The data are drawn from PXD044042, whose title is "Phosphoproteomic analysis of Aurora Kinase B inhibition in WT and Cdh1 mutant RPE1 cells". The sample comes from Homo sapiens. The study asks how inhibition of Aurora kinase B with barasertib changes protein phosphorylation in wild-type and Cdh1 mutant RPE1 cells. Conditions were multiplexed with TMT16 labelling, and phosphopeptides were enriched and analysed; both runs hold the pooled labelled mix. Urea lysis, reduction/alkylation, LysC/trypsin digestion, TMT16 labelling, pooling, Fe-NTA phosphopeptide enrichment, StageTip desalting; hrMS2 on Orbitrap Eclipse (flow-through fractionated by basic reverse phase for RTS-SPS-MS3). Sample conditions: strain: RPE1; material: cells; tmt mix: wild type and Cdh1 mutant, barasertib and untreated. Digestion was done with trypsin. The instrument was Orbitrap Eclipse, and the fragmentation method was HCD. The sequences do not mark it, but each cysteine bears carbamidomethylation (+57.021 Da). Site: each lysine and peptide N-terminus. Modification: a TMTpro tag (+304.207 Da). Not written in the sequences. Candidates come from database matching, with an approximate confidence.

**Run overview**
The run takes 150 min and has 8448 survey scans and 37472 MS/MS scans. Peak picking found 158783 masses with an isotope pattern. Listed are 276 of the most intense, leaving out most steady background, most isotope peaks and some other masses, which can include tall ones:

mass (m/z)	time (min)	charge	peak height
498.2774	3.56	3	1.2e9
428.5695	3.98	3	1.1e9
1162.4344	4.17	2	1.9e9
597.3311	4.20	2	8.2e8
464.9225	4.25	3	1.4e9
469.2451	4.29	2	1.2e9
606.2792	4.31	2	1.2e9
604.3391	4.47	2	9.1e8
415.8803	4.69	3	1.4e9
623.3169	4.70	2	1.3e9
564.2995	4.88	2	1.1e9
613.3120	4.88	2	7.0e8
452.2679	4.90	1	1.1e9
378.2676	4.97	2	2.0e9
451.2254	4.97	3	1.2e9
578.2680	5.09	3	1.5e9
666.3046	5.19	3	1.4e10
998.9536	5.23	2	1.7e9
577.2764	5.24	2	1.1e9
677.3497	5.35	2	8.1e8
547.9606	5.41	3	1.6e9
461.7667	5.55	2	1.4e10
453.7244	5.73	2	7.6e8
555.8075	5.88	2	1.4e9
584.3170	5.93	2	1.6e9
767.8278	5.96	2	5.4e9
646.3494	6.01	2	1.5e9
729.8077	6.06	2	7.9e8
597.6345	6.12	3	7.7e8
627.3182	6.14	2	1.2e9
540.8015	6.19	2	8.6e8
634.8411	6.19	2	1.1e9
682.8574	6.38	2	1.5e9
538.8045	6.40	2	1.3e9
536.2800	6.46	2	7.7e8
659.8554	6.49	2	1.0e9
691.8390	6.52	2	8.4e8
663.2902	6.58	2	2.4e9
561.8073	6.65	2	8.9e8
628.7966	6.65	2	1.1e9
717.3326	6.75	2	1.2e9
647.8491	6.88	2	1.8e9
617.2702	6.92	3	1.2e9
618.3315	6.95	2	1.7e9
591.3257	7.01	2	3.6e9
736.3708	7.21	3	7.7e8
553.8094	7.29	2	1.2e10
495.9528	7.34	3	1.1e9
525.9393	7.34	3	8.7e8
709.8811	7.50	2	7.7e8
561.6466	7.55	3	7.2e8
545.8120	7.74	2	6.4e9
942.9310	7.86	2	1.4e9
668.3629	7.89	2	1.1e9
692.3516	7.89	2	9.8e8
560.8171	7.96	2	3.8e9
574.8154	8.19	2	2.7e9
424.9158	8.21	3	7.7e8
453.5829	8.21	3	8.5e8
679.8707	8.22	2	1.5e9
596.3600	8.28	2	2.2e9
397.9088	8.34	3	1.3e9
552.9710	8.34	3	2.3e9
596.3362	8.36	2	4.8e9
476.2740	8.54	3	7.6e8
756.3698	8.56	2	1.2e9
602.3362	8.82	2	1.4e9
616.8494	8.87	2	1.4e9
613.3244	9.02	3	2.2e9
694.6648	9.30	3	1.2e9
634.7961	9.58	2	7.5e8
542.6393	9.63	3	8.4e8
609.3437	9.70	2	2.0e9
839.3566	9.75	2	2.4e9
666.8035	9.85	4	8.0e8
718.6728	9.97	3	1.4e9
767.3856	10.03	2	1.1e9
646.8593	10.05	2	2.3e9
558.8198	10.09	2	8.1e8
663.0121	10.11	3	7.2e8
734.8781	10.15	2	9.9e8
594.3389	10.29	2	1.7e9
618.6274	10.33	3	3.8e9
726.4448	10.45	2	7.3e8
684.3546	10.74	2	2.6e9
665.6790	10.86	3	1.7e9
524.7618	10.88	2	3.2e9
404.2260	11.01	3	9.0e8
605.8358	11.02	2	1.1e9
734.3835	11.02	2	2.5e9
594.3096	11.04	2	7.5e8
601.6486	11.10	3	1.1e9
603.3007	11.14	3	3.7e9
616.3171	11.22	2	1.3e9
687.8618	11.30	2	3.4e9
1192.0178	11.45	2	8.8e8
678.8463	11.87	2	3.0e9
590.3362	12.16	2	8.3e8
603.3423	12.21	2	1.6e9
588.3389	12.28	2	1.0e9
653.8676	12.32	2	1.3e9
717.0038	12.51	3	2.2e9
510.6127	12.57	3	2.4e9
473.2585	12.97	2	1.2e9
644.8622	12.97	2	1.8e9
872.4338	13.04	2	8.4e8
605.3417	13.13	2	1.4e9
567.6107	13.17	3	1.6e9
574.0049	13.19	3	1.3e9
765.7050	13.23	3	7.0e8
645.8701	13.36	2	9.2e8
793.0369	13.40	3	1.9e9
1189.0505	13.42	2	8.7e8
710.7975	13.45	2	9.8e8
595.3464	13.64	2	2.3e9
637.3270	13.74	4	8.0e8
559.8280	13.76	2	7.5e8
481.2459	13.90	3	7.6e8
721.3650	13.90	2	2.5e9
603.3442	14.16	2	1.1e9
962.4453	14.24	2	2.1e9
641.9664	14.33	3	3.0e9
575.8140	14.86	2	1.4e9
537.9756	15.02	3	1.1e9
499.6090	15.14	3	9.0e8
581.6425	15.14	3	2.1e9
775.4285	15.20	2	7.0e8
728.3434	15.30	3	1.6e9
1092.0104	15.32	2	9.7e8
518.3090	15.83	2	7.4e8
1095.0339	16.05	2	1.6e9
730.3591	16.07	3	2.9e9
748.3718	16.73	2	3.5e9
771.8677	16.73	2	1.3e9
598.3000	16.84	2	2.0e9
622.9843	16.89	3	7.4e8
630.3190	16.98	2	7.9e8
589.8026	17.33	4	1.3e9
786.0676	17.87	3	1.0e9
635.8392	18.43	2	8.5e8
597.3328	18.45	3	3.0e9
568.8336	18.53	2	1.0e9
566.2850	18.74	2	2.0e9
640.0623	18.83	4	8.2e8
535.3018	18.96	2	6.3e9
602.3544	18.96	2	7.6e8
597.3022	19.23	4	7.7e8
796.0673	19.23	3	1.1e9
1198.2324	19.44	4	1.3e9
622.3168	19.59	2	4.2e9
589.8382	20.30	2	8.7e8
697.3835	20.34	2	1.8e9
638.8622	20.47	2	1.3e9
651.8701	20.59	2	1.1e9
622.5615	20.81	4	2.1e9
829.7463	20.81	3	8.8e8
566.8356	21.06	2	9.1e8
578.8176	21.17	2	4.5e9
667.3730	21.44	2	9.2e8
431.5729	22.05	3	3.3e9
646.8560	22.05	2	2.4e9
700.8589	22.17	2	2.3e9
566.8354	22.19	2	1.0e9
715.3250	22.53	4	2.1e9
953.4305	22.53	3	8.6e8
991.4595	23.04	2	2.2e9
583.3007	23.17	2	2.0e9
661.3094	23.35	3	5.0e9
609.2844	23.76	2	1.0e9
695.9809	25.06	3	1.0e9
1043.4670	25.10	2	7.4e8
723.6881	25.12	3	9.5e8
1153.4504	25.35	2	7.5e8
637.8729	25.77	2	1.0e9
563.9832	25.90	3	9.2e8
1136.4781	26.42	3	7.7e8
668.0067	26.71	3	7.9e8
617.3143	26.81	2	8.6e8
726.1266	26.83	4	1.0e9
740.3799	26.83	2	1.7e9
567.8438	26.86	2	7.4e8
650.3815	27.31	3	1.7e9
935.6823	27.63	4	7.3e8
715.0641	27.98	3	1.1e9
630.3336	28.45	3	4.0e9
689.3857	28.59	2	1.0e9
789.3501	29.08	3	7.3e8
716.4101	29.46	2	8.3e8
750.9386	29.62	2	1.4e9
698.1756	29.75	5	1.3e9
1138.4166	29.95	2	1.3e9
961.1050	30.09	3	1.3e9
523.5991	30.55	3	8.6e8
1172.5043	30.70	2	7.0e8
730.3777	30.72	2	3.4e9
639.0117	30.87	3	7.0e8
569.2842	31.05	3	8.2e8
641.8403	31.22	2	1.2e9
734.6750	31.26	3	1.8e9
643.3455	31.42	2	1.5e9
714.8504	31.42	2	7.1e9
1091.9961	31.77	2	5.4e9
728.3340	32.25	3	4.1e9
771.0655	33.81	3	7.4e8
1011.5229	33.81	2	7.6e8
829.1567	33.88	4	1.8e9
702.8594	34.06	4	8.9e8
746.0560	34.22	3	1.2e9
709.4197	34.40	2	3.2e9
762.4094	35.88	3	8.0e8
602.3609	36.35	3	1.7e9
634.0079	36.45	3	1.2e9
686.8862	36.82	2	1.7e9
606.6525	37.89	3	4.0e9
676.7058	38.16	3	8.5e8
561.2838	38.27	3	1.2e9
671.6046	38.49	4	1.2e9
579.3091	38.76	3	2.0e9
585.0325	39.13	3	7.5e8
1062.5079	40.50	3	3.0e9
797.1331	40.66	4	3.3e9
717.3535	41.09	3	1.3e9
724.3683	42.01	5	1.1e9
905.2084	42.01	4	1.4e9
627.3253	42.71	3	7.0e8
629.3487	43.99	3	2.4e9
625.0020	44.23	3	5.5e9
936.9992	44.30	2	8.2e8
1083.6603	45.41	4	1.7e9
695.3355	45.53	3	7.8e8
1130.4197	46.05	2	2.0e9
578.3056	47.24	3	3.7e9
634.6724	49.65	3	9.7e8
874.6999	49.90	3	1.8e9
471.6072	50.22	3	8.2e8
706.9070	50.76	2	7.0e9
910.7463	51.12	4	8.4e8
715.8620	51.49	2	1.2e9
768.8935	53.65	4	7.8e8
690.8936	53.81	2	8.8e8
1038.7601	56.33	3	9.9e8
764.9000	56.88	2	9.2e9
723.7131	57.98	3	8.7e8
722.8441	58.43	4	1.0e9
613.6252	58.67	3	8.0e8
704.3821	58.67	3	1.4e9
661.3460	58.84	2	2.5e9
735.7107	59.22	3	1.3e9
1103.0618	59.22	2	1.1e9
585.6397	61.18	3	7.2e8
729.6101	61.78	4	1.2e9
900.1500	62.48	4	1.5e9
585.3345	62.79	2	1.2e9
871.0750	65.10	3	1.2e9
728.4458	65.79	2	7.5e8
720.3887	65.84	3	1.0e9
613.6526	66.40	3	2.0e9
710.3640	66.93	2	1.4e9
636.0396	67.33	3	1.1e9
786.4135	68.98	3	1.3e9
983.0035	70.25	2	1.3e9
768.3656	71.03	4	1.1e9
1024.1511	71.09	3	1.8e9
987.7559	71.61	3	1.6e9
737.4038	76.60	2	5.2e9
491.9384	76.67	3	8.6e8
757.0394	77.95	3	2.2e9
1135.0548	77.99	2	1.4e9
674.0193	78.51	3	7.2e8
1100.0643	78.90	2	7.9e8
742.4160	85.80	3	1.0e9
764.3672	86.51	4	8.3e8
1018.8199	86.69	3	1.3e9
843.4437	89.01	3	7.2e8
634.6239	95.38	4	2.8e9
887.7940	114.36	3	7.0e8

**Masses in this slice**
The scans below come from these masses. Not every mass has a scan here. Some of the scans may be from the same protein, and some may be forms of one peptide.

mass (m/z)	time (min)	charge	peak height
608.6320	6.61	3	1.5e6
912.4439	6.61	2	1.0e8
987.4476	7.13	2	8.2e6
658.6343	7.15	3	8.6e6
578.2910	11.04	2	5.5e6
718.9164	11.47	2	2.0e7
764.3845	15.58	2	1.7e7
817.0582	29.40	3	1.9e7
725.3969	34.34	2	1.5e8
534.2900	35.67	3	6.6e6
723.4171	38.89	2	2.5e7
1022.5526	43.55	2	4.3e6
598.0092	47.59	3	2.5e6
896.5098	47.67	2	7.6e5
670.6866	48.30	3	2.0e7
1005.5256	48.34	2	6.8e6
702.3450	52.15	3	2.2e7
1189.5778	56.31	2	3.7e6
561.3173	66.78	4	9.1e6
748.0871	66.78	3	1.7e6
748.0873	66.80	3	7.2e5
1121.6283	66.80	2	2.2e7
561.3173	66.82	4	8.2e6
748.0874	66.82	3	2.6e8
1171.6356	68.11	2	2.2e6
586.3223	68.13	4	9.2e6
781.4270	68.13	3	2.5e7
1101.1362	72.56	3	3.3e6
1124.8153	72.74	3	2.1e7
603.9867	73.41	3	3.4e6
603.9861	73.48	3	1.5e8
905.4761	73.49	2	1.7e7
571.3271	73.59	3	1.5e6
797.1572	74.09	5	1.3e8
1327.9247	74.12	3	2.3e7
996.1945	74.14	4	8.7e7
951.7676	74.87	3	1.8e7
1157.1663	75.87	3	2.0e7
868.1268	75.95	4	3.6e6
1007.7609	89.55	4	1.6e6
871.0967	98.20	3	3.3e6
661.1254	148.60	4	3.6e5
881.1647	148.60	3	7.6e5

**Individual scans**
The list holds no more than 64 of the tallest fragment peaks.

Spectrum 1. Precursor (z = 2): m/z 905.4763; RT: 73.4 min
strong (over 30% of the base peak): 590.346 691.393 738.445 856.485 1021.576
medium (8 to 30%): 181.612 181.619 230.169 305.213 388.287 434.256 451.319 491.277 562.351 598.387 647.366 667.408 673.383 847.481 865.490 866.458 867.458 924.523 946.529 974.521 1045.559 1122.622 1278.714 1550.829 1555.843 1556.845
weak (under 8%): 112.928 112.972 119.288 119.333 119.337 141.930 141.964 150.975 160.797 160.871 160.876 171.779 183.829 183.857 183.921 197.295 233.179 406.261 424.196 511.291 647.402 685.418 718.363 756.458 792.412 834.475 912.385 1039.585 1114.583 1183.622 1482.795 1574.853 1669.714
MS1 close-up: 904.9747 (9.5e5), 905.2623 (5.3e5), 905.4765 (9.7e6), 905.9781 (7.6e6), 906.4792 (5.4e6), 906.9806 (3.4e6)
Shortlist:
- EGVTPWAS[+79.9663]FK (confidence 0.99)
From: A-kinase anchor protein 12 (AKAP12, Q02952)
Assigned peaks: cleaved tag 305.213, a_1 406.261, b_1 434.256, y_1 451.319, b_2 491.277, y_6-H3PO4++ 511.291, a_3 562.351, b_3 590.346, y_2 598.387, y_3-H3PO4 667.408, b_4-H2O 673.383, b_4 691.393, y_4-H3PO4 738.445, precursor-H3PO4++ 856.485, y_5-H3PO4 924.523, a_6 946.529, b_6 974.521, y_6-H3PO4 1021.576, b_7 1045.559, b_8-H3PO4 1114.583, y_7-H3PO4 1122.622, y_9-H3PO4 1278.714

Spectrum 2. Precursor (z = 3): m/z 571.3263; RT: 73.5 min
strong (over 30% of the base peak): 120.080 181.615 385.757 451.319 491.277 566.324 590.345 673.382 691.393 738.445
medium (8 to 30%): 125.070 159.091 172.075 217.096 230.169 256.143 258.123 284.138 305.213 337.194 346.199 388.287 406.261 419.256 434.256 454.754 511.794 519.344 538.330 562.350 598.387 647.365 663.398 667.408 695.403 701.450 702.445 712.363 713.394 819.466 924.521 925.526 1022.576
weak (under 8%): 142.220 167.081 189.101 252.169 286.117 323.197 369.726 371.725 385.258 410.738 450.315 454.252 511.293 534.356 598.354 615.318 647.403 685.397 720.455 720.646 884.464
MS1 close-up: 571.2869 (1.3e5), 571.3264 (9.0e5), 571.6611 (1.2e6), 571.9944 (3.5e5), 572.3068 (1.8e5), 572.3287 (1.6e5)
Against scan 1, the neutral mass is about 97.98 Da lighter. Shared peaks include that scan's b_1, b_2, b_3, b_4, y_1 and y_2.
Shortlist:
- EGVTPWAS[-18.0106]FK (confidence 0.90)
From: A-kinase anchor protein 12 (AKAP12, Q02952)
Assigned peaks: immonium F 120.080, immonium W 159.091, int S[-18.0106]F-CO 189.101, int S[-18.0106]F 217.096, int PW-CO 256.143, int WA 258.123, int PW 284.138, cleaved tag 305.213, y_4++ 369.726, a_1 406.261, b_1 434.256, y_1 451.319, y_5-NH3++ 454.252, b_2 491.277, y_6++ 511.293, a_3 562.350, b_3 590.345, y_2 598.387, a_4 663.398, y_3 667.408, b_4-H2O 673.382, b_4 691.393, y_4 738.445, y_5 924.521

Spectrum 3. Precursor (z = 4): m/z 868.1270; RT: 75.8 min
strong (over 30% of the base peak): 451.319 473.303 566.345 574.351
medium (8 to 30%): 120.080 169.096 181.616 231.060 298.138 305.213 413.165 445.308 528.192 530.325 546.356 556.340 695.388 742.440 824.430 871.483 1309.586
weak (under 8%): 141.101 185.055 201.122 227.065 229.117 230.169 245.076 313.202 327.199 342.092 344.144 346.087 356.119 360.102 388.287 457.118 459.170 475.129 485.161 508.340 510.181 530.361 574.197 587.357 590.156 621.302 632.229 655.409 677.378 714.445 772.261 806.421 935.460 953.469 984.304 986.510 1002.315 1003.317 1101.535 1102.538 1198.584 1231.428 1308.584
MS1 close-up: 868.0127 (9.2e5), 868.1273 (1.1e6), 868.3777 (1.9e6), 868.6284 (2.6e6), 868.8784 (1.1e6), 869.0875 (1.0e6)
Shortlist:
- PATPAEDDEDDDIDLFGS[+79.9663]DNEEEDK (confidence 0.99)
From: Elongation factor 1-delta (EEF1D, P29692)
Assigned peaks: immonium F 120.080, int PA-CO 141.101, int PA 169.096, int DI-CO 201.122, int ED-H2O 227.065, int DI 229.117, int DD 231.060, int ED 245.076, int PAE 298.138, cleaved tag 305.213, int EDD-H2O 342.092, int DDI 344.144, int DDD 346.087, int EDD 360.102, int PAED 413.165, a_2 445.308, y_1 451.319, int DDDI 459.170, b_2 473.303, int DDED 475.129, int PAEDD 528.192, a_3 546.356, b_3-H2O 556.340, y_2 566.345, b_3 574.351, y_3-H2O 677.378, y_3 695.388, a_5 714.445, b_5 742.440, y_4-H2O 806.421, y_4 824.430, b_6 871.483, y_5-H2O 935.460, y_5 953.469, b_7 986.510, b_8 1101.535, b_8 isotope 1102.538, y_9-H3PO4 1308.584, y_9-H3PO4 isotope 1309.586

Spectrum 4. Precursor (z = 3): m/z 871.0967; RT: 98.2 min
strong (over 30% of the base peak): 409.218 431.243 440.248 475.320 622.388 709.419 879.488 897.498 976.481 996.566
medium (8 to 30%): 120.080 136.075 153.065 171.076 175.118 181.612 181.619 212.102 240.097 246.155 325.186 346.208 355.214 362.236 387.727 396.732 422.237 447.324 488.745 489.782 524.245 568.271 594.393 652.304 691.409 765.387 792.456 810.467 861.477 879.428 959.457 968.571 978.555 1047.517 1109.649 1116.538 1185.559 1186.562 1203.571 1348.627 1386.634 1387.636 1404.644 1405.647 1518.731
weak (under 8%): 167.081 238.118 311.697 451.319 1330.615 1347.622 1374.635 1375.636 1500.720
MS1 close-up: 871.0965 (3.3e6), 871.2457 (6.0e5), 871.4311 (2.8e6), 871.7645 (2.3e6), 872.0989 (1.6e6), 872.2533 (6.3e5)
Shortlist:
- GLFSTSVLGGSSS[+79.9663]APNLQDYAR (confidence 0.90)
- GLFSTSVLGGSS[+79.9663]SAPNLQDYAR (confidence 0.05)
The doubt is over which residue is modified.
From: Inositol hexakisphosphate and diphosphoinositol-pentakisphosphate kinase 2 (PPIP5K2, O43314)
Assigned peaks for the first candidate: immonium F 120.080, immonium Y 136.075, y_1 175.118, int PN 212.102, y_2 246.155, int PNL 325.186, b_1 362.236, y_3 409.218, a_2 447.324, b_2 475.320, y_8++ 488.745, y_4 524.245, int PNLQD 568.271, a_3 594.393, b_3 622.388, y_5 652.304, b_4-H2O 691.409, b_4 709.419, y_6 765.387, b_5-H2O 792.456, b_5 810.467, y_7 879.428, b_6-H2O 879.488, b_6 897.498, y_8-NH3 959.457, a_7 968.571, y_8 976.481, b_7-H2O 978.555, b_7 996.566, y_9 1047.517, b_8 1109.649, y_10-H3PO4 1116.538, y_11-H3PO4 1203.571, y_13-H3PO4 1347.622, y_14-H3PO4 1404.644, y_14-H3PO4 isotope 1405.647

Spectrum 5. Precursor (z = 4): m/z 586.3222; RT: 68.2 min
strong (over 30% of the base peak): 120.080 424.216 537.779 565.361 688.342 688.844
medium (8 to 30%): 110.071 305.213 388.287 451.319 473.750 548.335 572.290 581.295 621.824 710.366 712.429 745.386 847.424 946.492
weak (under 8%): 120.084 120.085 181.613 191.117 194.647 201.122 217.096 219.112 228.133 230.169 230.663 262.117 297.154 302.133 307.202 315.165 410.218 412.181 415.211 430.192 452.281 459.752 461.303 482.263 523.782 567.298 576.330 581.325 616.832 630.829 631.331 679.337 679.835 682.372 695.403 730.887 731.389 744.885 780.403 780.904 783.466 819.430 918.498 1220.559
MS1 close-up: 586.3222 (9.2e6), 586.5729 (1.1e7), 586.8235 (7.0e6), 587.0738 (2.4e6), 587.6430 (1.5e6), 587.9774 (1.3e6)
Shortlist:
- FEEHVQSVDIAAFNK (confidence 0.99)
From: Elongation factor 1-delta (EEF1D, P29692)
Assigned peaks: immonium H 110.071, immonium F 120.080, int AF-CO 191.117, int AF 219.112, int VQ 228.133, int FN 262.117, int VQS-H2O 297.154, int SVD 302.133, cleaved tag 305.213, int VQS 315.165, b_4-H2O++ 415.211, b_4++ 424.216, int QSVD 430.192, y_1 451.319, b_1 452.281, b_5++ 473.750, b_6++ 537.779, y_2-NH3 548.335, y_2 565.361, b_7-H2O++ 572.290, b_7++ 581.295, b_2 581.325, b_8-H2O++ 621.824, b_8++ 630.829, b_8++ isotope 631.331, b_9-H2O++ 679.337, b_9-NH3++ 679.835, a_3 682.372, b_9++ 688.342, b_9++ isotope 688.844, y_3-NH3 695.403, b_3 710.366, y_3 712.429, b_10++ 744.885, b_11++ 780.403, b_11++ isotope 780.904, y_4 783.466, a_4 819.430, b_4 847.424, a_5 918.498, b_5 946.492

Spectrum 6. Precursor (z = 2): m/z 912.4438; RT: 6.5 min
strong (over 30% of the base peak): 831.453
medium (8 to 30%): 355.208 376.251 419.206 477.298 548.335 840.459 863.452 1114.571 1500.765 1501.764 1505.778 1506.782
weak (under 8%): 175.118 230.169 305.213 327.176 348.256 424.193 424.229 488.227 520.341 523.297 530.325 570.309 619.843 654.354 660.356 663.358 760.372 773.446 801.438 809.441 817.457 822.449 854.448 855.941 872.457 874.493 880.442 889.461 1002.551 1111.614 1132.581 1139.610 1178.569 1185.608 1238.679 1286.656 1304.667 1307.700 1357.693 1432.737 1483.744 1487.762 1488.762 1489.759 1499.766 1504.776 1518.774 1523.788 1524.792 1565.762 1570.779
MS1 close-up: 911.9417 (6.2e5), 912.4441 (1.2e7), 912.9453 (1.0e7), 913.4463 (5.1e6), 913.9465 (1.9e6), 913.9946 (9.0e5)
Shortlist:
- ATAPQTQHVS[+79.9663]PM[+15.9949]R (confidence 0.99)
From: Elongation factor 1-delta (EEF1D, P29692)
Assigned peaks: y_1 175.118, cleaved tag 305.213, a_1 348.256, y_3-CH4SO 355.208, b_1 376.251, y_3 419.206, b_2 477.298, y_4-H3PO4 488.227, a_3 520.341, b_3-H2O 530.325, b_3 548.335, b_8++ 570.309, b_9++ 619.843, b_10-H3PO4++ 654.354, b_5 773.446, precursor-H3PO4++ 863.452, b_6 874.493, precursor-CH4SO++ 880.442, b_7 1002.551, a_8 1111.614, b_8 1139.610, y_10-H3PO4 1178.569, b_9 1238.679, b_10-H3PO4 1307.700

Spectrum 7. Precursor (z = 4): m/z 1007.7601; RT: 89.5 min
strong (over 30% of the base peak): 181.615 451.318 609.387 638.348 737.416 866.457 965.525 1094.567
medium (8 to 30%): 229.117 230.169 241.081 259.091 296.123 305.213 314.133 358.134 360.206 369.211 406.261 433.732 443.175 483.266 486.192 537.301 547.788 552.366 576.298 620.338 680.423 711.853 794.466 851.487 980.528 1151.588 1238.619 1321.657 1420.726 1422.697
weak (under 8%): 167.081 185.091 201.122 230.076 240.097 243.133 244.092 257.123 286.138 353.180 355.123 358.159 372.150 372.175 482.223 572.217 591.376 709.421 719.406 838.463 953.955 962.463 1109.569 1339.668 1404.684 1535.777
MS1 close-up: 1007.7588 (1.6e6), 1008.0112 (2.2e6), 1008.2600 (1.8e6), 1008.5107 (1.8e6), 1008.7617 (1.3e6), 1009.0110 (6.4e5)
Shortlist:
- TMTVEVEGSTVNDQQLEEVVLPSEEEGGGAGTK (confidence 0.99)
From: A-kinase anchor protein 12 (AKAP12, Q02952)
Assigned peaks: int PS-H2O 167.081, int PS 185.091, int TV 201.122, int VE 229.117, int ND 230.076, int EE-H2O 241.081, int LE 243.133, int DQ 244.092, int QQ 257.123, int EE 259.091, int VEG 286.138, int PSE-H2O 296.123, cleaved tag 305.213, int PSE 314.133, int NDQ 358.134, int EVE 358.159, int DQQ 372.150, int LEE 372.175, b_1 406.261, int PSEE 443.175, y_1 451.318, int NDQQ 486.192, b_2 537.301, y_2 552.366, int PSEEE 572.217, y_3-H2O 591.376, y_3 609.387, b_3-H2O 620.338, b_3 638.348, y_4 680.423, a_4 709.421, y_12++ 711.853, b_4-H2O 719.406, b_4 737.416, y_6 794.466, a_5 838.463, y_7 851.487, b_5 866.457, b_6 965.525, y_8 980.528, b_7 1094.567, y_9 1109.569, b_8 1151.588, b_9 1238.619, b_10-H2O 1321.657, b_10 1339.668, y_12-H2O 1404.684, b_11-H2O 1420.726, y_12 1422.697, y_13 1535.777

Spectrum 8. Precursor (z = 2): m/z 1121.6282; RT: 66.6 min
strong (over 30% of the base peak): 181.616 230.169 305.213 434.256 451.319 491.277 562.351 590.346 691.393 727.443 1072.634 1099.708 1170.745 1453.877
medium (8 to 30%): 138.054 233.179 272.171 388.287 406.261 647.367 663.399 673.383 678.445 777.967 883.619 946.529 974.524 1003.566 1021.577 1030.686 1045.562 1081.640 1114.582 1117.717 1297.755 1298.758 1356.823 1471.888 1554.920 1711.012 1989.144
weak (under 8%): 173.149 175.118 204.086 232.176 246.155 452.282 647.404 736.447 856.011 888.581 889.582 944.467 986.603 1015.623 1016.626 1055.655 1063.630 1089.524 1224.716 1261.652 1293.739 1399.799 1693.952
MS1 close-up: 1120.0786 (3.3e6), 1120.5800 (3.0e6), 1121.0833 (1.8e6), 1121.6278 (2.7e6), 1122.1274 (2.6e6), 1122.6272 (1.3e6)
Relative to scan 1, the neutral mass is about 432.30 Da heavier. The peaks in common include scan 1's b_1, b_2, b_3, b_4, b_6, b_7 and y_1. Shifted by that mass: scan 1's y_2 to 1030.686 (y_3 here).
Shortlist:
- EGVTPWAS[+79.9663]FKK (confidence 0.99)
From: A-kinase anchor protein 12 (AKAP12, Q02952)
Assigned peaks: cleaved tag 305.213, a_1 406.261, b_1 434.256, y_1 451.319, b_2 491.277, a_3 562.351, b_3 590.346, a_4 663.399, b_4-H2O 673.383, b_4 691.393, y_7-H3PO4++ 727.443, y_8-H3PO4++ 777.967, y_10-H3PO4++ 856.011, y_2 883.619, a_6 946.529, b_6 974.524, y_3 1030.686, b_7 1045.562, precursor-H3PO4++ 1072.634, y_4-H3PO4 1099.708, b_8-H3PO4 1114.582, y_5-H3PO4 1170.745, b_9-H3PO4 1261.652, y_6-H3PO4 1356.823, y_7-H3PO4 1453.877, y_8-H3PO4 1554.920, b_10-H3PO4 1693.952, y_10-H3PO4 1711.012

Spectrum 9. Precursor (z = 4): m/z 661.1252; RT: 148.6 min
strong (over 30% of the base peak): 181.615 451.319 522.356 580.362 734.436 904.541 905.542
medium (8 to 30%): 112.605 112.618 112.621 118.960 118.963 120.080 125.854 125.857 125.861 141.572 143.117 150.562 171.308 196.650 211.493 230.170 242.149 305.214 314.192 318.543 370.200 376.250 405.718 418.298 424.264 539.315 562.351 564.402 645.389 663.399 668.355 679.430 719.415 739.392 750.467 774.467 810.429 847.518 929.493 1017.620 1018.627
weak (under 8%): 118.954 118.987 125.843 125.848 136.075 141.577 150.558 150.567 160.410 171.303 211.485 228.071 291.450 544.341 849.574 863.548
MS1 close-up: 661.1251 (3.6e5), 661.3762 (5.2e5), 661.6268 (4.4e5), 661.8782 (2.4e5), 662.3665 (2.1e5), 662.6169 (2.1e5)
Shortlist:
- LGSTAIGIQTSEGVCLAVEK (confidence 0.99)
From: Proteasome subunit alpha type-5 (PSMA5, P28066)
Assigned peaks: int AIG 242.149, cleaved tag 305.214, b_1 418.298, y_1 451.319, b_3-H2O 544.341, b_3 562.351, y_2 580.362, b_4-H2O 645.389, b_4 663.399, y_3 679.430, b_5 734.436, y_4 750.467, b_6 847.518, y_5 863.548, b_7 904.541, b_7 isotope 905.542, b_8 1017.620, b_8 isotope 1018.627

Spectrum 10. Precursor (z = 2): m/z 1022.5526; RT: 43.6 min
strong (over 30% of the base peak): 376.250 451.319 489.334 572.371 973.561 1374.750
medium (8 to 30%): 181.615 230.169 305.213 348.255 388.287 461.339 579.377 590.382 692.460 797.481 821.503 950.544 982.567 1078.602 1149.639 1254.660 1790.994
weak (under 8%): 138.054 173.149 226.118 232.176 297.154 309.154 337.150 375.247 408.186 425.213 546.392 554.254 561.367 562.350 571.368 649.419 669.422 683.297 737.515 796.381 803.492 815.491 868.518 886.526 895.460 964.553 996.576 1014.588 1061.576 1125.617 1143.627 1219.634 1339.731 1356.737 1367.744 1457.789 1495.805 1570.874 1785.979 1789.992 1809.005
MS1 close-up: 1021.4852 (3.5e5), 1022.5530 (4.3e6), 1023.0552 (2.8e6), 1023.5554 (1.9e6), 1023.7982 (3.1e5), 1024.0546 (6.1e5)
Shortlist:
- AIT[+79.9663]PQAQEELQK (confidence 0.99)
From: A-kinase anchor protein 12 (AKAP12, Q02952)
Assigned peaks: int PQ 226.118, int PQA 297.154, cleaved tag 305.213, a_1 348.255, b_1 376.250, int PQAQ 425.213, y_1 451.319, a_2 461.339, b_2 489.334, int PQAQE 554.254, y_2-H2O 561.367, y_2-NH3 562.350, b_3-H3PO4 572.371, y_2 579.377, b_4-H3PO4 669.422, int PQAQEE 683.297, y_3 692.460, b_5-H3PO4 797.481, y_4-H2O 803.492, y_4 821.503, b_6-H3PO4 868.518, b_5 895.460, y_5 950.544, precursor-H3PO4++ 973.561, b_7-H3PO4 996.576, y_6-NH3 1061.576, y_6 1078.602, b_8-H3PO4 1125.617, y_7 1149.639, b_9-H3PO4 1254.660, y_9-H2O 1356.737, b_10-H3PO4 1367.744, y_9 1374.750, y_10-H3PO4 1457.789, b_11-H3PO4 1495.805, y_11-H3PO4 1570.874

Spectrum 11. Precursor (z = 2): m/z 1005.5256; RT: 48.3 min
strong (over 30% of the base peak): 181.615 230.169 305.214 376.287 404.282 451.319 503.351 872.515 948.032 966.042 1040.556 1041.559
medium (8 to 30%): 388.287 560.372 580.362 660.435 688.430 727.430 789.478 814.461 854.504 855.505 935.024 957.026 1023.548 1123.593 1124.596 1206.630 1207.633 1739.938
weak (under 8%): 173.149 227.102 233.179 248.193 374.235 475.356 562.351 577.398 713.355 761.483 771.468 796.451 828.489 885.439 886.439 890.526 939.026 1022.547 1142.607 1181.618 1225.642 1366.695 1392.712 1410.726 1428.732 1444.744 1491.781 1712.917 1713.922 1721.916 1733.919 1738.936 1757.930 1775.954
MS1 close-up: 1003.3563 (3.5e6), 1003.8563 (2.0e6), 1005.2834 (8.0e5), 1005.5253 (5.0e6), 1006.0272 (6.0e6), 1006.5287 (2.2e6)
Shortlist:
- VVGQTT[+79.9663]PESFEK (confidence 0.99)
From: A-kinase anchor protein 12 (AKAP12, Q02952)
Assigned peaks: int PE 227.102, cleaved tag 305.214, a_1 376.287, b_1 404.282, y_1 451.319, a_2 475.356, b_2 503.351, b_3 560.372, y_2-H2O 562.351, y_2 580.362, a_4 660.435, b_4 688.430, y_3 727.430, a_5 761.483, b_5-H2O 771.468, b_5 789.478, y_4-H2O 796.451, y_4 814.461, b_6-H3PO4 872.515, y_6-H2O 1022.547, y_6 1040.556, y_6 isotope 1041.559, y_7-H3PO4 1123.593

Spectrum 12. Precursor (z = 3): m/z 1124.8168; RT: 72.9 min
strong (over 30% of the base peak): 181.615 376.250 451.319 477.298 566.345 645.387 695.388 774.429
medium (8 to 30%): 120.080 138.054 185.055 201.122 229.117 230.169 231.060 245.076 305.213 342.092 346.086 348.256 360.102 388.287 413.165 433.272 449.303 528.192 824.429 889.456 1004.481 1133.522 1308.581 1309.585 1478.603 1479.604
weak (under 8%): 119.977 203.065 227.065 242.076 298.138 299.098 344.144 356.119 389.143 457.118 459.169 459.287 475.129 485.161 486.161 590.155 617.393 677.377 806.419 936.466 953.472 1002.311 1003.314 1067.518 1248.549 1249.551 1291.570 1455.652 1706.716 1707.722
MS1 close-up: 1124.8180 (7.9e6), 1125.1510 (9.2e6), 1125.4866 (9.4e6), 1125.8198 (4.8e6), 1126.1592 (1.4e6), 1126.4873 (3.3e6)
Compared with scan 3, the neutral mass is about 97.05 Da lighter. Recurring here: that scan's y_1, y_2, y_3, y_4 and y_5. Shifted by that mass: that scan's b_2 to 376.250 (b_1 here), b_3 to 477.298 (b_2 here), b_5 to 645.387 (b_4 here), b_6 to 774.429 (b_5 here), b_7 to 889.456 (b_6 here).
Shortlist:
- ATPAEDDEDDDIDLFGS[+79.9663]DNEEEDK (confidence 0.99)
From: Elongation factor 1-delta (EEF1D, P29692)
Assigned peaks: immonium F 120.080, int DI-CO 201.122, int DD-CO 203.065, int ED-H2O 227.065, int DI 229.117, int DD 231.060, int ED 245.076, int PAE 298.138, cleaved tag 305.213, int EDD-H2O 342.092, int DDI 344.144, int DDD 346.086, a_1 348.256, int EDD 360.102, b_1 376.250, int PAED 413.165, a_2 449.303, y_1 451.319, int DDDI 459.169, b_2-H2O 459.287, int DDED 475.129, b_2 477.298, int PAEDD 528.192, y_2 566.345, a_4 617.393, b_4 645.387, y_3-H2O 677.377, y_3 695.388, b_5 774.429, y_4-H2O 806.419, y_4 824.429, b_6 889.456, y_5 953.472, b_7 1004.481, y_6 1067.518, b_8 1133.522, b_9 1248.549, b_9 isotope 1249.551, y_9-H3PO4 1308.581, y_9-H3PO4 isotope 1309.585, y_10-H3PO4 1455.652, b_11 1478.603, b_11 isotope 1479.604, b_13 1706.716, b_13 isotope 1707.722

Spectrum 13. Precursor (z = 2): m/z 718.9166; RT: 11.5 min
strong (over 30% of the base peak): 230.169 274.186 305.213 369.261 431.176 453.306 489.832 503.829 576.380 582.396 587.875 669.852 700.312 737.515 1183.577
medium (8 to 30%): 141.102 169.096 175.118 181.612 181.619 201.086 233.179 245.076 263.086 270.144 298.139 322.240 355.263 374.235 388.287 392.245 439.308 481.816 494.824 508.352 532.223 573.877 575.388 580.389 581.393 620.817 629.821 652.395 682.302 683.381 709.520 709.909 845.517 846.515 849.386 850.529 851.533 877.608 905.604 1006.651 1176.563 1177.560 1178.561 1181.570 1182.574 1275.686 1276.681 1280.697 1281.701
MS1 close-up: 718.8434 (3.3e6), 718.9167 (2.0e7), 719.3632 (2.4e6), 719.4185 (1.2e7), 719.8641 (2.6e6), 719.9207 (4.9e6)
Shortlist:
- KPATPAED (confidence 0.95)
From: Elongation factor 1-delta (EEF1D, P29692)
Assigned peaks: y_2-H2O 245.076, y_2 263.086, int PAT 270.144, int PAE 298.139, cleaved tag 305.213, y_4 431.176, b_4-H2O++ 494.824, b_4++ 503.829, y_5 532.223, b_6++ 587.875, b_7++ 652.395, y_7-H2O 682.302, y_7 700.312, a_1 709.520, precursor-H2O++ 709.909, b_1 737.515, a_3 877.608, b_3 905.604, b_4 1006.651

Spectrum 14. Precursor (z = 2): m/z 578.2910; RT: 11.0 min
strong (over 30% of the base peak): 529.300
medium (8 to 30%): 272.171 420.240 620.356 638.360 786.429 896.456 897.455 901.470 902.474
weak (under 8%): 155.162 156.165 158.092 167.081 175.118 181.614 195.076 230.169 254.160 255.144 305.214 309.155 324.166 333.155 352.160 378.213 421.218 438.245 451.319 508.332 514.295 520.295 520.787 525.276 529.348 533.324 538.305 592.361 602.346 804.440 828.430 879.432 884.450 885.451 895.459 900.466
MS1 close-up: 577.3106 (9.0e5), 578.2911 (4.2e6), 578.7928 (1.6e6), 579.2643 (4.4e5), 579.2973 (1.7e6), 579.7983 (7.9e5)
Shortlist:
- ISDPS[+79.9663]PR (confidence 0.85)
- IDSPS[+79.9663]PR (confidence 0.10)
Two adjacent residues could be the other way round.
From: Sperm microtubule associated protein 2-like (SPMAP2L, P0DJG4)
Assigned peaks for the first candidate: y_1-NH3 158.092, y_1 175.118, y_2-H2O 254.160, y_2-NH3 255.144, y_2 272.171, cleaved tag 305.214, y_4-H3PO4 438.245, precursor-H3PO4++ 529.300, a_3 592.361, b_3-H2O 602.346, b_3 620.356, b_5-H3PO4 786.429

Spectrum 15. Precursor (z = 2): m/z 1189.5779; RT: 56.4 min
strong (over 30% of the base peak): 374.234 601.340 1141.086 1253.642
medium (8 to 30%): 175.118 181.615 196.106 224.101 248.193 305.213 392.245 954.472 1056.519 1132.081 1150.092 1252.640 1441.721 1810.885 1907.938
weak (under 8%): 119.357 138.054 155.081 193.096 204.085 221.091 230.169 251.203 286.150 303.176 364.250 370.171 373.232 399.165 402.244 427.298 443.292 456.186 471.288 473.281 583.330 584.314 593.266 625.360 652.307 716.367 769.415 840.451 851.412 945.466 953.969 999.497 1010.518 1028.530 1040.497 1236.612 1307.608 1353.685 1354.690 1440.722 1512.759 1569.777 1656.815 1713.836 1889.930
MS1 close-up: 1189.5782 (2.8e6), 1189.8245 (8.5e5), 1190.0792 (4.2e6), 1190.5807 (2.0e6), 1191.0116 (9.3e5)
Shortlist:
- S[+79.9663]PPGSGASTPVGPWDQAVQR (confidence 0.90)
- SPPGS[+79.9663]GASTPVGPWDQAVQR (confidence 0.10)
The doubt is over which residue is modified.
From: Protein phosphatase Slingshot homolog 3 (SSH3, Q8TE77)
Assigned peaks for the first candidate: y_1 175.118, y_2-NH3 286.150, y_2 303.176, cleaved tag 305.213, int PGSGA 370.171, int PWD 399.165, y_3 402.244, int GPWD 456.186, b_2-H3PO4 471.288, y_4 473.281, y_5-NH3 584.314, y_5 601.340, b_4-H3PO4 625.360, int PVGPWD 652.307, y_6 716.367, b_6-H3PO4 769.415, b_7-H3PO4 840.451, y_19-NH3++ 945.466, y_19++ 953.969, y_8 999.497, b_9-H3PO4 1028.530, y_9 1056.519, y_11 1252.640, y_12 1353.685, y_13 1440.722

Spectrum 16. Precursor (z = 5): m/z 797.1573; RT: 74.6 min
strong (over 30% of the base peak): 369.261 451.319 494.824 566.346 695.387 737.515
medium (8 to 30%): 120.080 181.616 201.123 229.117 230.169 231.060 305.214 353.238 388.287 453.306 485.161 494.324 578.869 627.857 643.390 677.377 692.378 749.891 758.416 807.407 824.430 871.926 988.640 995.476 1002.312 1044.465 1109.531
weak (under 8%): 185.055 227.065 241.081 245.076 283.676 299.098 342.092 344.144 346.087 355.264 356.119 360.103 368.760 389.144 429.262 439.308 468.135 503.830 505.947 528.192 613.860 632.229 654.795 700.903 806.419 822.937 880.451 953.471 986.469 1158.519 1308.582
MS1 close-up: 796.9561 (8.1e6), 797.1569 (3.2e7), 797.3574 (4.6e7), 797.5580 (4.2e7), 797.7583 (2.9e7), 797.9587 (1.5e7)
Relative to scan 3, this peptide measures about 512.27 Da heavier. Shared peaks include scan 3's y_1, y_2, y_3, y_4 and y_5.
Shortlist:
- KPAT[+79.9663]PAEDDEDDDIDLFGS[+79.9663]DNEEEDK (confidence 0.99)
From: Elongation factor 1-delta (EEF1D, P29692)
Assigned peaks: immonium F 120.080, int DI-CO 201.123, int ED-H2O 227.065, int DI 229.117, int DD 231.060, int ED 245.076, y_2++ 283.676, cleaved tag 305.214, int EDD-H2O 342.092, int DDI 344.144, int DDD 346.087, int EDD 360.103, b_1++ 369.261, y_1 451.319, b_3++ 453.306, b_4-H3PO4++ 494.824, int PAEDD 528.192, y_2 566.346, b_6-H3PO4++ 578.869, b_6++ 627.857, b_7-H3PO4++ 643.390, y_9-H3PO4++ 654.795, y_3-H2O 677.377, b_7++ 692.378, y_3 695.387, b_8-H3PO4++ 700.903, b_1 737.515, b_8++ 749.891, b_9-H3PO4++ 758.416, y_4-H2O 806.419, b_9++ 807.407, b_10-H3PO4++ 822.937, y_4 824.430, b_10++ 871.926, b_11-H3PO4++ 880.451, y_5 953.471, b_4-H3PO4 988.640, b_13-H3PO4++ 995.476, b_13++ 1044.465, b_15-H3PO4++ 1109.531, b_15++ 1158.519, y_9-H3PO4 1308.582

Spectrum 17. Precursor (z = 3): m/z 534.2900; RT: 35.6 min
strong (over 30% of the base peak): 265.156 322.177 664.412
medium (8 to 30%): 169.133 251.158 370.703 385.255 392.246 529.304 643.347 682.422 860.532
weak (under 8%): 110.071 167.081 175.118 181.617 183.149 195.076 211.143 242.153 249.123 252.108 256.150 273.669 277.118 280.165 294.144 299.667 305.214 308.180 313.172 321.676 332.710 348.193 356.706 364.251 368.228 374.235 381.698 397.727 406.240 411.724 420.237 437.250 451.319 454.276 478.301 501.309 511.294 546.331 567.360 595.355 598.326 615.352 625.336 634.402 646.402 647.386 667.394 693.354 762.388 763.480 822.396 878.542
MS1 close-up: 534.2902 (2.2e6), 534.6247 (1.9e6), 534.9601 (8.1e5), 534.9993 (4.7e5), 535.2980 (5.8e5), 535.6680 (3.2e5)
Shortlist:
- SHNPVPLS[+79.9663]PLR (confidence 0.99)
From: Rap guanine nucleotide exchange factor 3 (RAPGEF3, O95398)
Assigned peaks: immonium H 110.071, y_1 175.118, int PL-CO 183.149, int PL 211.143, int HN 252.108, b_2-H2O++ 256.150, b_2++ 265.156, cleaved tag 305.214, b_3-H2O++ 313.172, b_3++ 322.177, y_6-H3PO4++ 332.710, a_1 364.251, y_3-NH3 368.228, b_4++ 370.703, y_6++ 381.698, y_3 385.255, b_1 392.246, b_5-NH3++ 411.724, b_5++ 420.237, y_4-H3PO4 454.276, a_2 501.309, b_2-H2O 511.294, b_2 529.304, y_5-H3PO4 567.360, a_3 615.352, b_3-H2O 625.336, b_3 643.347, y_6-H3PO4 664.412, y_6 762.388, y_7-H3PO4 763.480, y_8-H3PO4 860.532

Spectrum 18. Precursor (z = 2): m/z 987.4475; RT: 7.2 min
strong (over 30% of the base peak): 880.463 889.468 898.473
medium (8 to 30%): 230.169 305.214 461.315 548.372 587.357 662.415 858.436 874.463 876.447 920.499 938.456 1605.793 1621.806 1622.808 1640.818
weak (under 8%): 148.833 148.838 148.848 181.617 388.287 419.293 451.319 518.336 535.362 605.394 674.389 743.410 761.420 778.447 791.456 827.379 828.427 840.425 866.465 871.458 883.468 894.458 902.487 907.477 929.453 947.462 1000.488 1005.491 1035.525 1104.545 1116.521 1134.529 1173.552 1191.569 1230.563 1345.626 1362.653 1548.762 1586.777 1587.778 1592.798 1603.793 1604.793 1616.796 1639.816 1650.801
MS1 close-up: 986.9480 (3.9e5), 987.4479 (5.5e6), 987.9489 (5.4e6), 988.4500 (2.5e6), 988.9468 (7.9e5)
Shortlist:
- RGS[+79.9663]SS[+79.9663]DEEGGPK (confidence 0.85)
- RGSS[+79.9663]S[+79.9663]DEEGGPK (confidence 0.10)
The doubt is over which residue is modified.
From: A-kinase anchor protein 12 (AKAP12, Q02952)
Assigned peaks for the first candidate: cleaved tag 305.214, y_1 451.319, b_1 461.315, b_2 518.336, y_2 548.372, b_3-H3PO4 587.357, y_3 605.394, y_4 662.415, b_4-H3PO4 674.389, y_5 791.456, y_6-H2O 902.487, y_6 920.499, precursor-H3PO4++ 938.456, y_7 1035.525, y_8-H3PO4 1104.545, y_9-H3PO4 1191.569

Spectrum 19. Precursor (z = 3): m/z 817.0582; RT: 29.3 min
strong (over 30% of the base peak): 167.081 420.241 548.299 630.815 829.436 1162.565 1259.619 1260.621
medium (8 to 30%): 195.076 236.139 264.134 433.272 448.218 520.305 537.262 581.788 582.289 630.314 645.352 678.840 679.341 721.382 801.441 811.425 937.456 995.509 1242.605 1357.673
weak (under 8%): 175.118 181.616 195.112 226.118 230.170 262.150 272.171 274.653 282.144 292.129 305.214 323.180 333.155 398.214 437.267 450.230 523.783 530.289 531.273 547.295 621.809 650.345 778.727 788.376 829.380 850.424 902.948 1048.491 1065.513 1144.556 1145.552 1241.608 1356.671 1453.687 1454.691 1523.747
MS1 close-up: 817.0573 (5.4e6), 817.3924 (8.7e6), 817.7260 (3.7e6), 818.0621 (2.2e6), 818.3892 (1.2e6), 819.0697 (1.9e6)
Shortlist:
- DQPPSPS[+79.9663]PPPQSEALSSTSR (confidence 0.98)
From: Vacuolar fusion protein MON1 homolog B (MON1B, Q7L1V2)
Assigned peaks: y_1 175.118, int PP 195.112, int QP 226.118, y_2 262.150, int PPS-H2O 264.134, int PPS 282.144, cleaved tag 305.214, b_1 420.241, y_4 450.230, a_2 520.305, b_2-H2O 530.289, b_2-NH3 531.273, y_5 537.262, b_2 548.299, y_11++ 581.788, y_11++ isotope 582.289, y_12++ 630.314, y_12++ isotope 630.815, b_3 645.352, y_6 650.345, y_13++ 678.840, y_13++ isotope 679.341, y_7 721.382, a_5 801.441, b_5-H2O 811.425, b_5 829.436, y_8 850.424, y_9 937.456, b_7-H3PO4 995.509, y_10-NH3 1048.491, y_10 1065.513, y_11-H2O 1144.556, y_11-H2O isotope 1145.552, y_11 1162.565, y_12-H2O 1241.608, y_12 1259.619, y_12 isotope 1260.621, y_13 1356.671

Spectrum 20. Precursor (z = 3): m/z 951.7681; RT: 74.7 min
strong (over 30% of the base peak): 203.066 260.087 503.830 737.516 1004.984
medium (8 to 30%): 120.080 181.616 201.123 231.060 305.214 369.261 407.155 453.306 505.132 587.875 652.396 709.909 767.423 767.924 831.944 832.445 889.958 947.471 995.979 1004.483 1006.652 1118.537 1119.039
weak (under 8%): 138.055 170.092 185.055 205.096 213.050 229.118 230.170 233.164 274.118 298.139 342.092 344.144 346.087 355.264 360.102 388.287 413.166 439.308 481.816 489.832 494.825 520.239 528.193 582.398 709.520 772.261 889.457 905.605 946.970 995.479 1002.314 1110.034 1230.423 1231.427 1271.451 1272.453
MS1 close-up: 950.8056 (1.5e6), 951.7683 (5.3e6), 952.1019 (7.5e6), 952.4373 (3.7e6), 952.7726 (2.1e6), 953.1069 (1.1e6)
Against scan 16, the neutral mass is about 1128.47 Da lighter. Shared peaks include that scan's b_1, b_1++ and b_3++.
Shortlist:
- KPATPAEDDEDDDIDLFGS[+79.9663]D (confidence 0.99)
From: Elongation factor 1-delta (EEF1D, P29692)
Assigned peaks: immonium F 120.080, int DI-CO 201.123, y_2-H3PO4 203.066, int FG 205.096, int DI 229.118, int DD 231.060, y_3-H3PO4 260.087, int PAE 298.139, cleaved tag 305.214, int EDD-H2O 342.092, int DDI 344.144, int DDD 346.087, int EDD 360.102, b_1++ 369.261, y_4-H3PO4 407.155, int PAED 413.166, b_3++ 453.306, b_4-H2O++ 494.825, b_4++ 503.830, y_4 505.132, y_5-H3PO4 520.239, int PAEDD 528.193, b_6++ 587.875, b_7++ 652.396, a_1 709.520, b_8++ 709.909, b_1 737.516, b_9++ 767.423, b_9++ isotope 767.924, b_10++ 831.944, b_10++ isotope 832.445, b_11++ 889.457, b_11++ isotope 889.958, b_3 905.605, b_12++ 946.970, b_12++ isotope 947.471, b_13-H2O++ 995.479, b_13-NH3++ 995.979, b_13++ 1004.483, b_13++ isotope 1004.984, b_4 1006.652, b_15-NH3++ 1110.034, b_15++ 1118.537

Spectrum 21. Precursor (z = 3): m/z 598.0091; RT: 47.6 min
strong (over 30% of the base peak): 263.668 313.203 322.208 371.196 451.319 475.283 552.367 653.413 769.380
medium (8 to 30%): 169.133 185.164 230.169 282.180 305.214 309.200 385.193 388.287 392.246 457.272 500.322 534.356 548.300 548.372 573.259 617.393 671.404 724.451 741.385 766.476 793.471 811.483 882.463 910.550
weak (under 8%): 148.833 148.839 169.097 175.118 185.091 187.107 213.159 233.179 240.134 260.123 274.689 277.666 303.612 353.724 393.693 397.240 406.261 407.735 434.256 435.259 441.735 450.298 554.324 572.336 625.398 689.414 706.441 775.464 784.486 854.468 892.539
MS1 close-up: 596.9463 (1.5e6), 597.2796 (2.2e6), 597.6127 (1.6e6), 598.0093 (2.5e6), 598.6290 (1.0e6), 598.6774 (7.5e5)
Shortlist:
- ST[+79.9663]PVIVSATTK (confidence 0.98)
From: A-kinase anchor protein 12 (AKAP12, Q02952)
Assigned peaks: int VS-H2O 169.097, int VI-CO 185.164, int VS 187.107, int VI 213.159, int SAT 260.123, cleaved tag 305.214, y_4-H2O++ 353.724, b_1 392.246, y_5-H2O++ 397.240, y_1 451.319, b_2-H3PO4 475.283, y_2-H2O 534.356, y_2 552.367, b_3-H3PO4 572.336, b_2 573.259, y_3 653.413, b_4-H3PO4 671.404, y_4-H2O 706.441, y_4 724.451, a_4 741.385, b_4 769.380, b_5-H3PO4 784.486, y_5-H2O 793.471, y_5 811.483, a_5 854.468, b_5 882.463, y_6-H2O 892.539, y_6 910.550

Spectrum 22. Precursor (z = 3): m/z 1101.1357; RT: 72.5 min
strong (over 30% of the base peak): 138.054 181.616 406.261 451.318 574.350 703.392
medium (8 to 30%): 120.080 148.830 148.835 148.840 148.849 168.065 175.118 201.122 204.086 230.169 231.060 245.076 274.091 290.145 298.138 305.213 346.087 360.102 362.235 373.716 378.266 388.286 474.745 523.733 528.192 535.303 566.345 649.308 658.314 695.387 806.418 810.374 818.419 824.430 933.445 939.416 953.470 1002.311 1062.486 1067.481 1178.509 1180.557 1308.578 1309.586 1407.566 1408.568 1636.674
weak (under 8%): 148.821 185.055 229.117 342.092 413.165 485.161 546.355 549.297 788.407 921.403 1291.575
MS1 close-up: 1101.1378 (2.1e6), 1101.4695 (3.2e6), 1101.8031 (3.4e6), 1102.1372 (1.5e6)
Compared with scan 12, the neutral mass is about 71.04 Da lighter. The peaks in common include scan 12's y_1, y_2, y_3, y_4 and y_5. Shifted by that mass: that scan's b_2 to 406.261 (b_1 here), b_4 to 574.350 (b_3 here), b_5 to 703.392 (b_4 here), b_6 to 818.419 (b_5 here), b_7 to 933.445 (b_6 here).
Shortlist:
- TPAEDDEDDDIDLFGS[+79.9663]DNEEEDK (confidence 0.99)
From: Elongation factor 1-delta (EEF1D, P29692)
Assigned peaks: immonium F 120.080, int DI-CO 201.122, int DI 229.117, int DD 231.060, int ED 245.076, int PAE 298.138, cleaved tag 305.213, int EDD-H2O 342.092, int DDD 346.087, int EDD 360.102, a_1 378.266, b_1 406.261, int PAED 413.165, y_1 451.318, int PAEDD 528.192, a_3 546.355, y_2 566.345, b_3 574.350, y_3 695.387, b_4 703.392, y_4-H2O 806.418, b_5 818.419, y_4 824.430, b_6 933.445, y_5 953.470, b_7 1062.486, y_9-H3PO4 1308.578, b_10 1407.566, b_10 isotope 1408.568

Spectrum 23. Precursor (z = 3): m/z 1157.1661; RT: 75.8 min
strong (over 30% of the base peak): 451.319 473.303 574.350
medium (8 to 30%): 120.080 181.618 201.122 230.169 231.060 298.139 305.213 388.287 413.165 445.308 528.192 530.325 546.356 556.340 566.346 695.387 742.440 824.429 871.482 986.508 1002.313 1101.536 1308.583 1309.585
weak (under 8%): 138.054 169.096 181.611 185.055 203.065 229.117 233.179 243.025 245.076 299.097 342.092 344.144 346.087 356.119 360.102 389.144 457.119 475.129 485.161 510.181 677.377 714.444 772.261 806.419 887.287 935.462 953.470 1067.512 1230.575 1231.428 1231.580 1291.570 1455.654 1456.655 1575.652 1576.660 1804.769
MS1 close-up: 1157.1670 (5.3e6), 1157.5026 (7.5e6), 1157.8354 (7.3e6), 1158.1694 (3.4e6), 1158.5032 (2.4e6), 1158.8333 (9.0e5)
Same neutral mass as scan 3, at another charge and at about the same time. The peaks in common include that scan's b_6, b_7, b_8, y_1, y_2, y_3, y_4 and y_5.
Shortlist:
- PATPAEDDEDDDIDLFGS[+79.9663]DNEEEDK (confidence 0.99)
From: Elongation factor 1-delta (EEF1D, P29692)
Assigned peaks: immonium F 120.080, int PA 169.096, int DI-CO 201.122, int DD-CO 203.065, int DI 229.117, int DD 231.060, int ED 245.076, int PAE 298.139, cleaved tag 305.213, int EDD-H2O 342.092, int DDI 344.144, int DDD 346.087, int EDD 360.102, int PAED 413.165, a_2 445.308, y_1 451.319, b_2 473.303, int DDED 475.129, int PAEDD 528.192, a_3 546.356, b_3-H2O 556.340, y_2 566.346, b_3 574.350, y_3-H2O 677.377, y_3 695.387, a_5 714.444, b_5 742.440, y_4-H2O 806.419, y_4 824.429, b_6 871.482, y_5-H2O 935.462, y_5 953.470, b_7 986.508, y_6 1067.512, b_8 1101.536, b_9 1230.575, b_9 isotope 1231.580, y_9-H3PO4 1308.583, y_9-H3PO4 isotope 1309.585, y_10-H3PO4 1455.654, y_10-H3PO4 isotope 1456.655, b_12 1575.652, b_12 isotope 1576.660

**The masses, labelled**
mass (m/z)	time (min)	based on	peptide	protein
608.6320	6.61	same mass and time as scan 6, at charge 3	ATAPQTQHVS[+79.9663]PM[+15.9949]R	EEF1D
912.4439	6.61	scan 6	ATAPQTQHVS[+79.9663]PM[+15.9949]R	EEF1D
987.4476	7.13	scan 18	RGS[+79.9663]SS[+79.9663]DEEGGPK (site uncertain)	AKAP12
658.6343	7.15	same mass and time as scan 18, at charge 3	RGS[+79.9663]SS[+79.9663]DEEGGPK (site uncertain)	AKAP12
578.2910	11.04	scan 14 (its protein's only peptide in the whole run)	ISDPS[+79.9663]PR	SPMAP2L (rests on one peptide)
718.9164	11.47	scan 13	KPATPAED	EEF1D
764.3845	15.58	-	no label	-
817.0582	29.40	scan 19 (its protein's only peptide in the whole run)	DQPPSPS[+79.9663]PPPQSEALSSTSR	MON1B (rests on one peptide)
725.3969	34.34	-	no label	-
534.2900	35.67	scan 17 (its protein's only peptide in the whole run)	SHNPVPLS[+79.9663]PLR	RAPGEF3 (rests on one peptide)
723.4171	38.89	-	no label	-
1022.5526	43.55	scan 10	AIT[+79.9663]PQAQEELQK	AKAP12
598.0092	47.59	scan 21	ST[+79.9663]PVIVSATTK	AKAP12
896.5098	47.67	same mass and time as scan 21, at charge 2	ST[+79.9663]PVIVSATTK	AKAP12
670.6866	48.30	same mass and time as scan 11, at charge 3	VVGQTT[+79.9663]PESFEK	AKAP12
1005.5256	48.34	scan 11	VVGQTT[+79.9663]PESFEK	AKAP12
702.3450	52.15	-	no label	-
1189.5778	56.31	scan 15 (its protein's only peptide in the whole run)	S[+79.9663]PPGSGASTPVGPWDQAVQR (site uncertain)	SSH3 (rests on one peptide)
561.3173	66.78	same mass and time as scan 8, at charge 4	EGVTPWAS[+79.9663]FKK	AKAP12
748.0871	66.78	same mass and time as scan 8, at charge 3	EGVTPWAS[+79.9663]FKK	AKAP12
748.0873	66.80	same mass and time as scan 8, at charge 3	EGVTPWAS[+79.9663]FKK	AKAP12
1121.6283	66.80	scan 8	EGVTPWAS[+79.9663]FKK	AKAP12
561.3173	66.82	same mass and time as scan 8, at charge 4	EGVTPWAS[+79.9663]FKK	AKAP12
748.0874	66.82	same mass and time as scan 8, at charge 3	EGVTPWAS[+79.9663]FKK	AKAP12
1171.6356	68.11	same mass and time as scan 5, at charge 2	FEEHVQSVDIAAFNK	EEF1D
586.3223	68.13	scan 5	FEEHVQSVDIAAFNK	EEF1D
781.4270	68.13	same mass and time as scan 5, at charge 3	FEEHVQSVDIAAFNK	EEF1D
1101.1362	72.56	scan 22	TPAEDDEDDDIDLFGS[+79.9663]DNEEEDK	EEF1D
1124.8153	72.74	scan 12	ATPAEDDEDDDIDLFGS[+79.9663]DNEEEDK	EEF1D
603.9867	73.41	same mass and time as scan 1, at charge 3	EGVTPWAS[+79.9663]FK	AKAP12
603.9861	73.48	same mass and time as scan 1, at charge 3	EGVTPWAS[+79.9663]FK	AKAP12
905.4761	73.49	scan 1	EGVTPWAS[+79.9663]FK	AKAP12
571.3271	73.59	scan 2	EGVTPWAS[-18.0106]FK	AKAP12
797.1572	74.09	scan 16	KPAT[+79.9663]PAEDDEDDDIDLFGS[+79.9663]DNEEEDK	EEF1D
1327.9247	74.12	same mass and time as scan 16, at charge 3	KPAT[+79.9663]PAEDDEDDDIDLFGS[+79.9663]DNEEEDK	EEF1D
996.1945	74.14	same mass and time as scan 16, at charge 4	KPAT[+79.9663]PAEDDEDDDIDLFGS[+79.9663]DNEEEDK	EEF1D
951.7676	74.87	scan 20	KPATPAEDDEDDDIDLFGS[+79.9663]D	EEF1D
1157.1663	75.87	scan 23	PATPAEDDEDDDIDLFGS[+79.9663]DNEEEDK	EEF1D
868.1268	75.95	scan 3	PATPAEDDEDDDIDLFGS[+79.9663]DNEEEDK	EEF1D
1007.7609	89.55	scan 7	TMTVEVEGSTVNDQQLEEVVLPSEEEGGGAGTK	AKAP12
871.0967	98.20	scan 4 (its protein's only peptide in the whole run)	GLFSTSVLGGSSS[+79.9663]APNLQDYAR (site uncertain)	PPIP5K2 (rests on one peptide)
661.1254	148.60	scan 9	LGSTAIGIQTSEGVCLAVEK	PSMA5
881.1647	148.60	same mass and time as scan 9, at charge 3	LGSTAIGIQTSEGVCLAVEK	PSMA5

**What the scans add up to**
- Scans 1, 2, 7, 8, 10, 11, 18 and 21: 7 peptides of A-kinase anchor protein 12 (AKAP12, Q02952). These scans cover residues 605-615, 694-705, 1111-1122, 1483-1493, 1641-1673 and 1758-1769 of its 1782 residues.
- Scans 3, 5, 6, 12, 13, 16, 20, 22 and 23: 8 peptides of Elongation factor 1-delta (EEF1D, P29692). These scans cover residues 124-136, 144-169 and 266-280 of its 281 residues.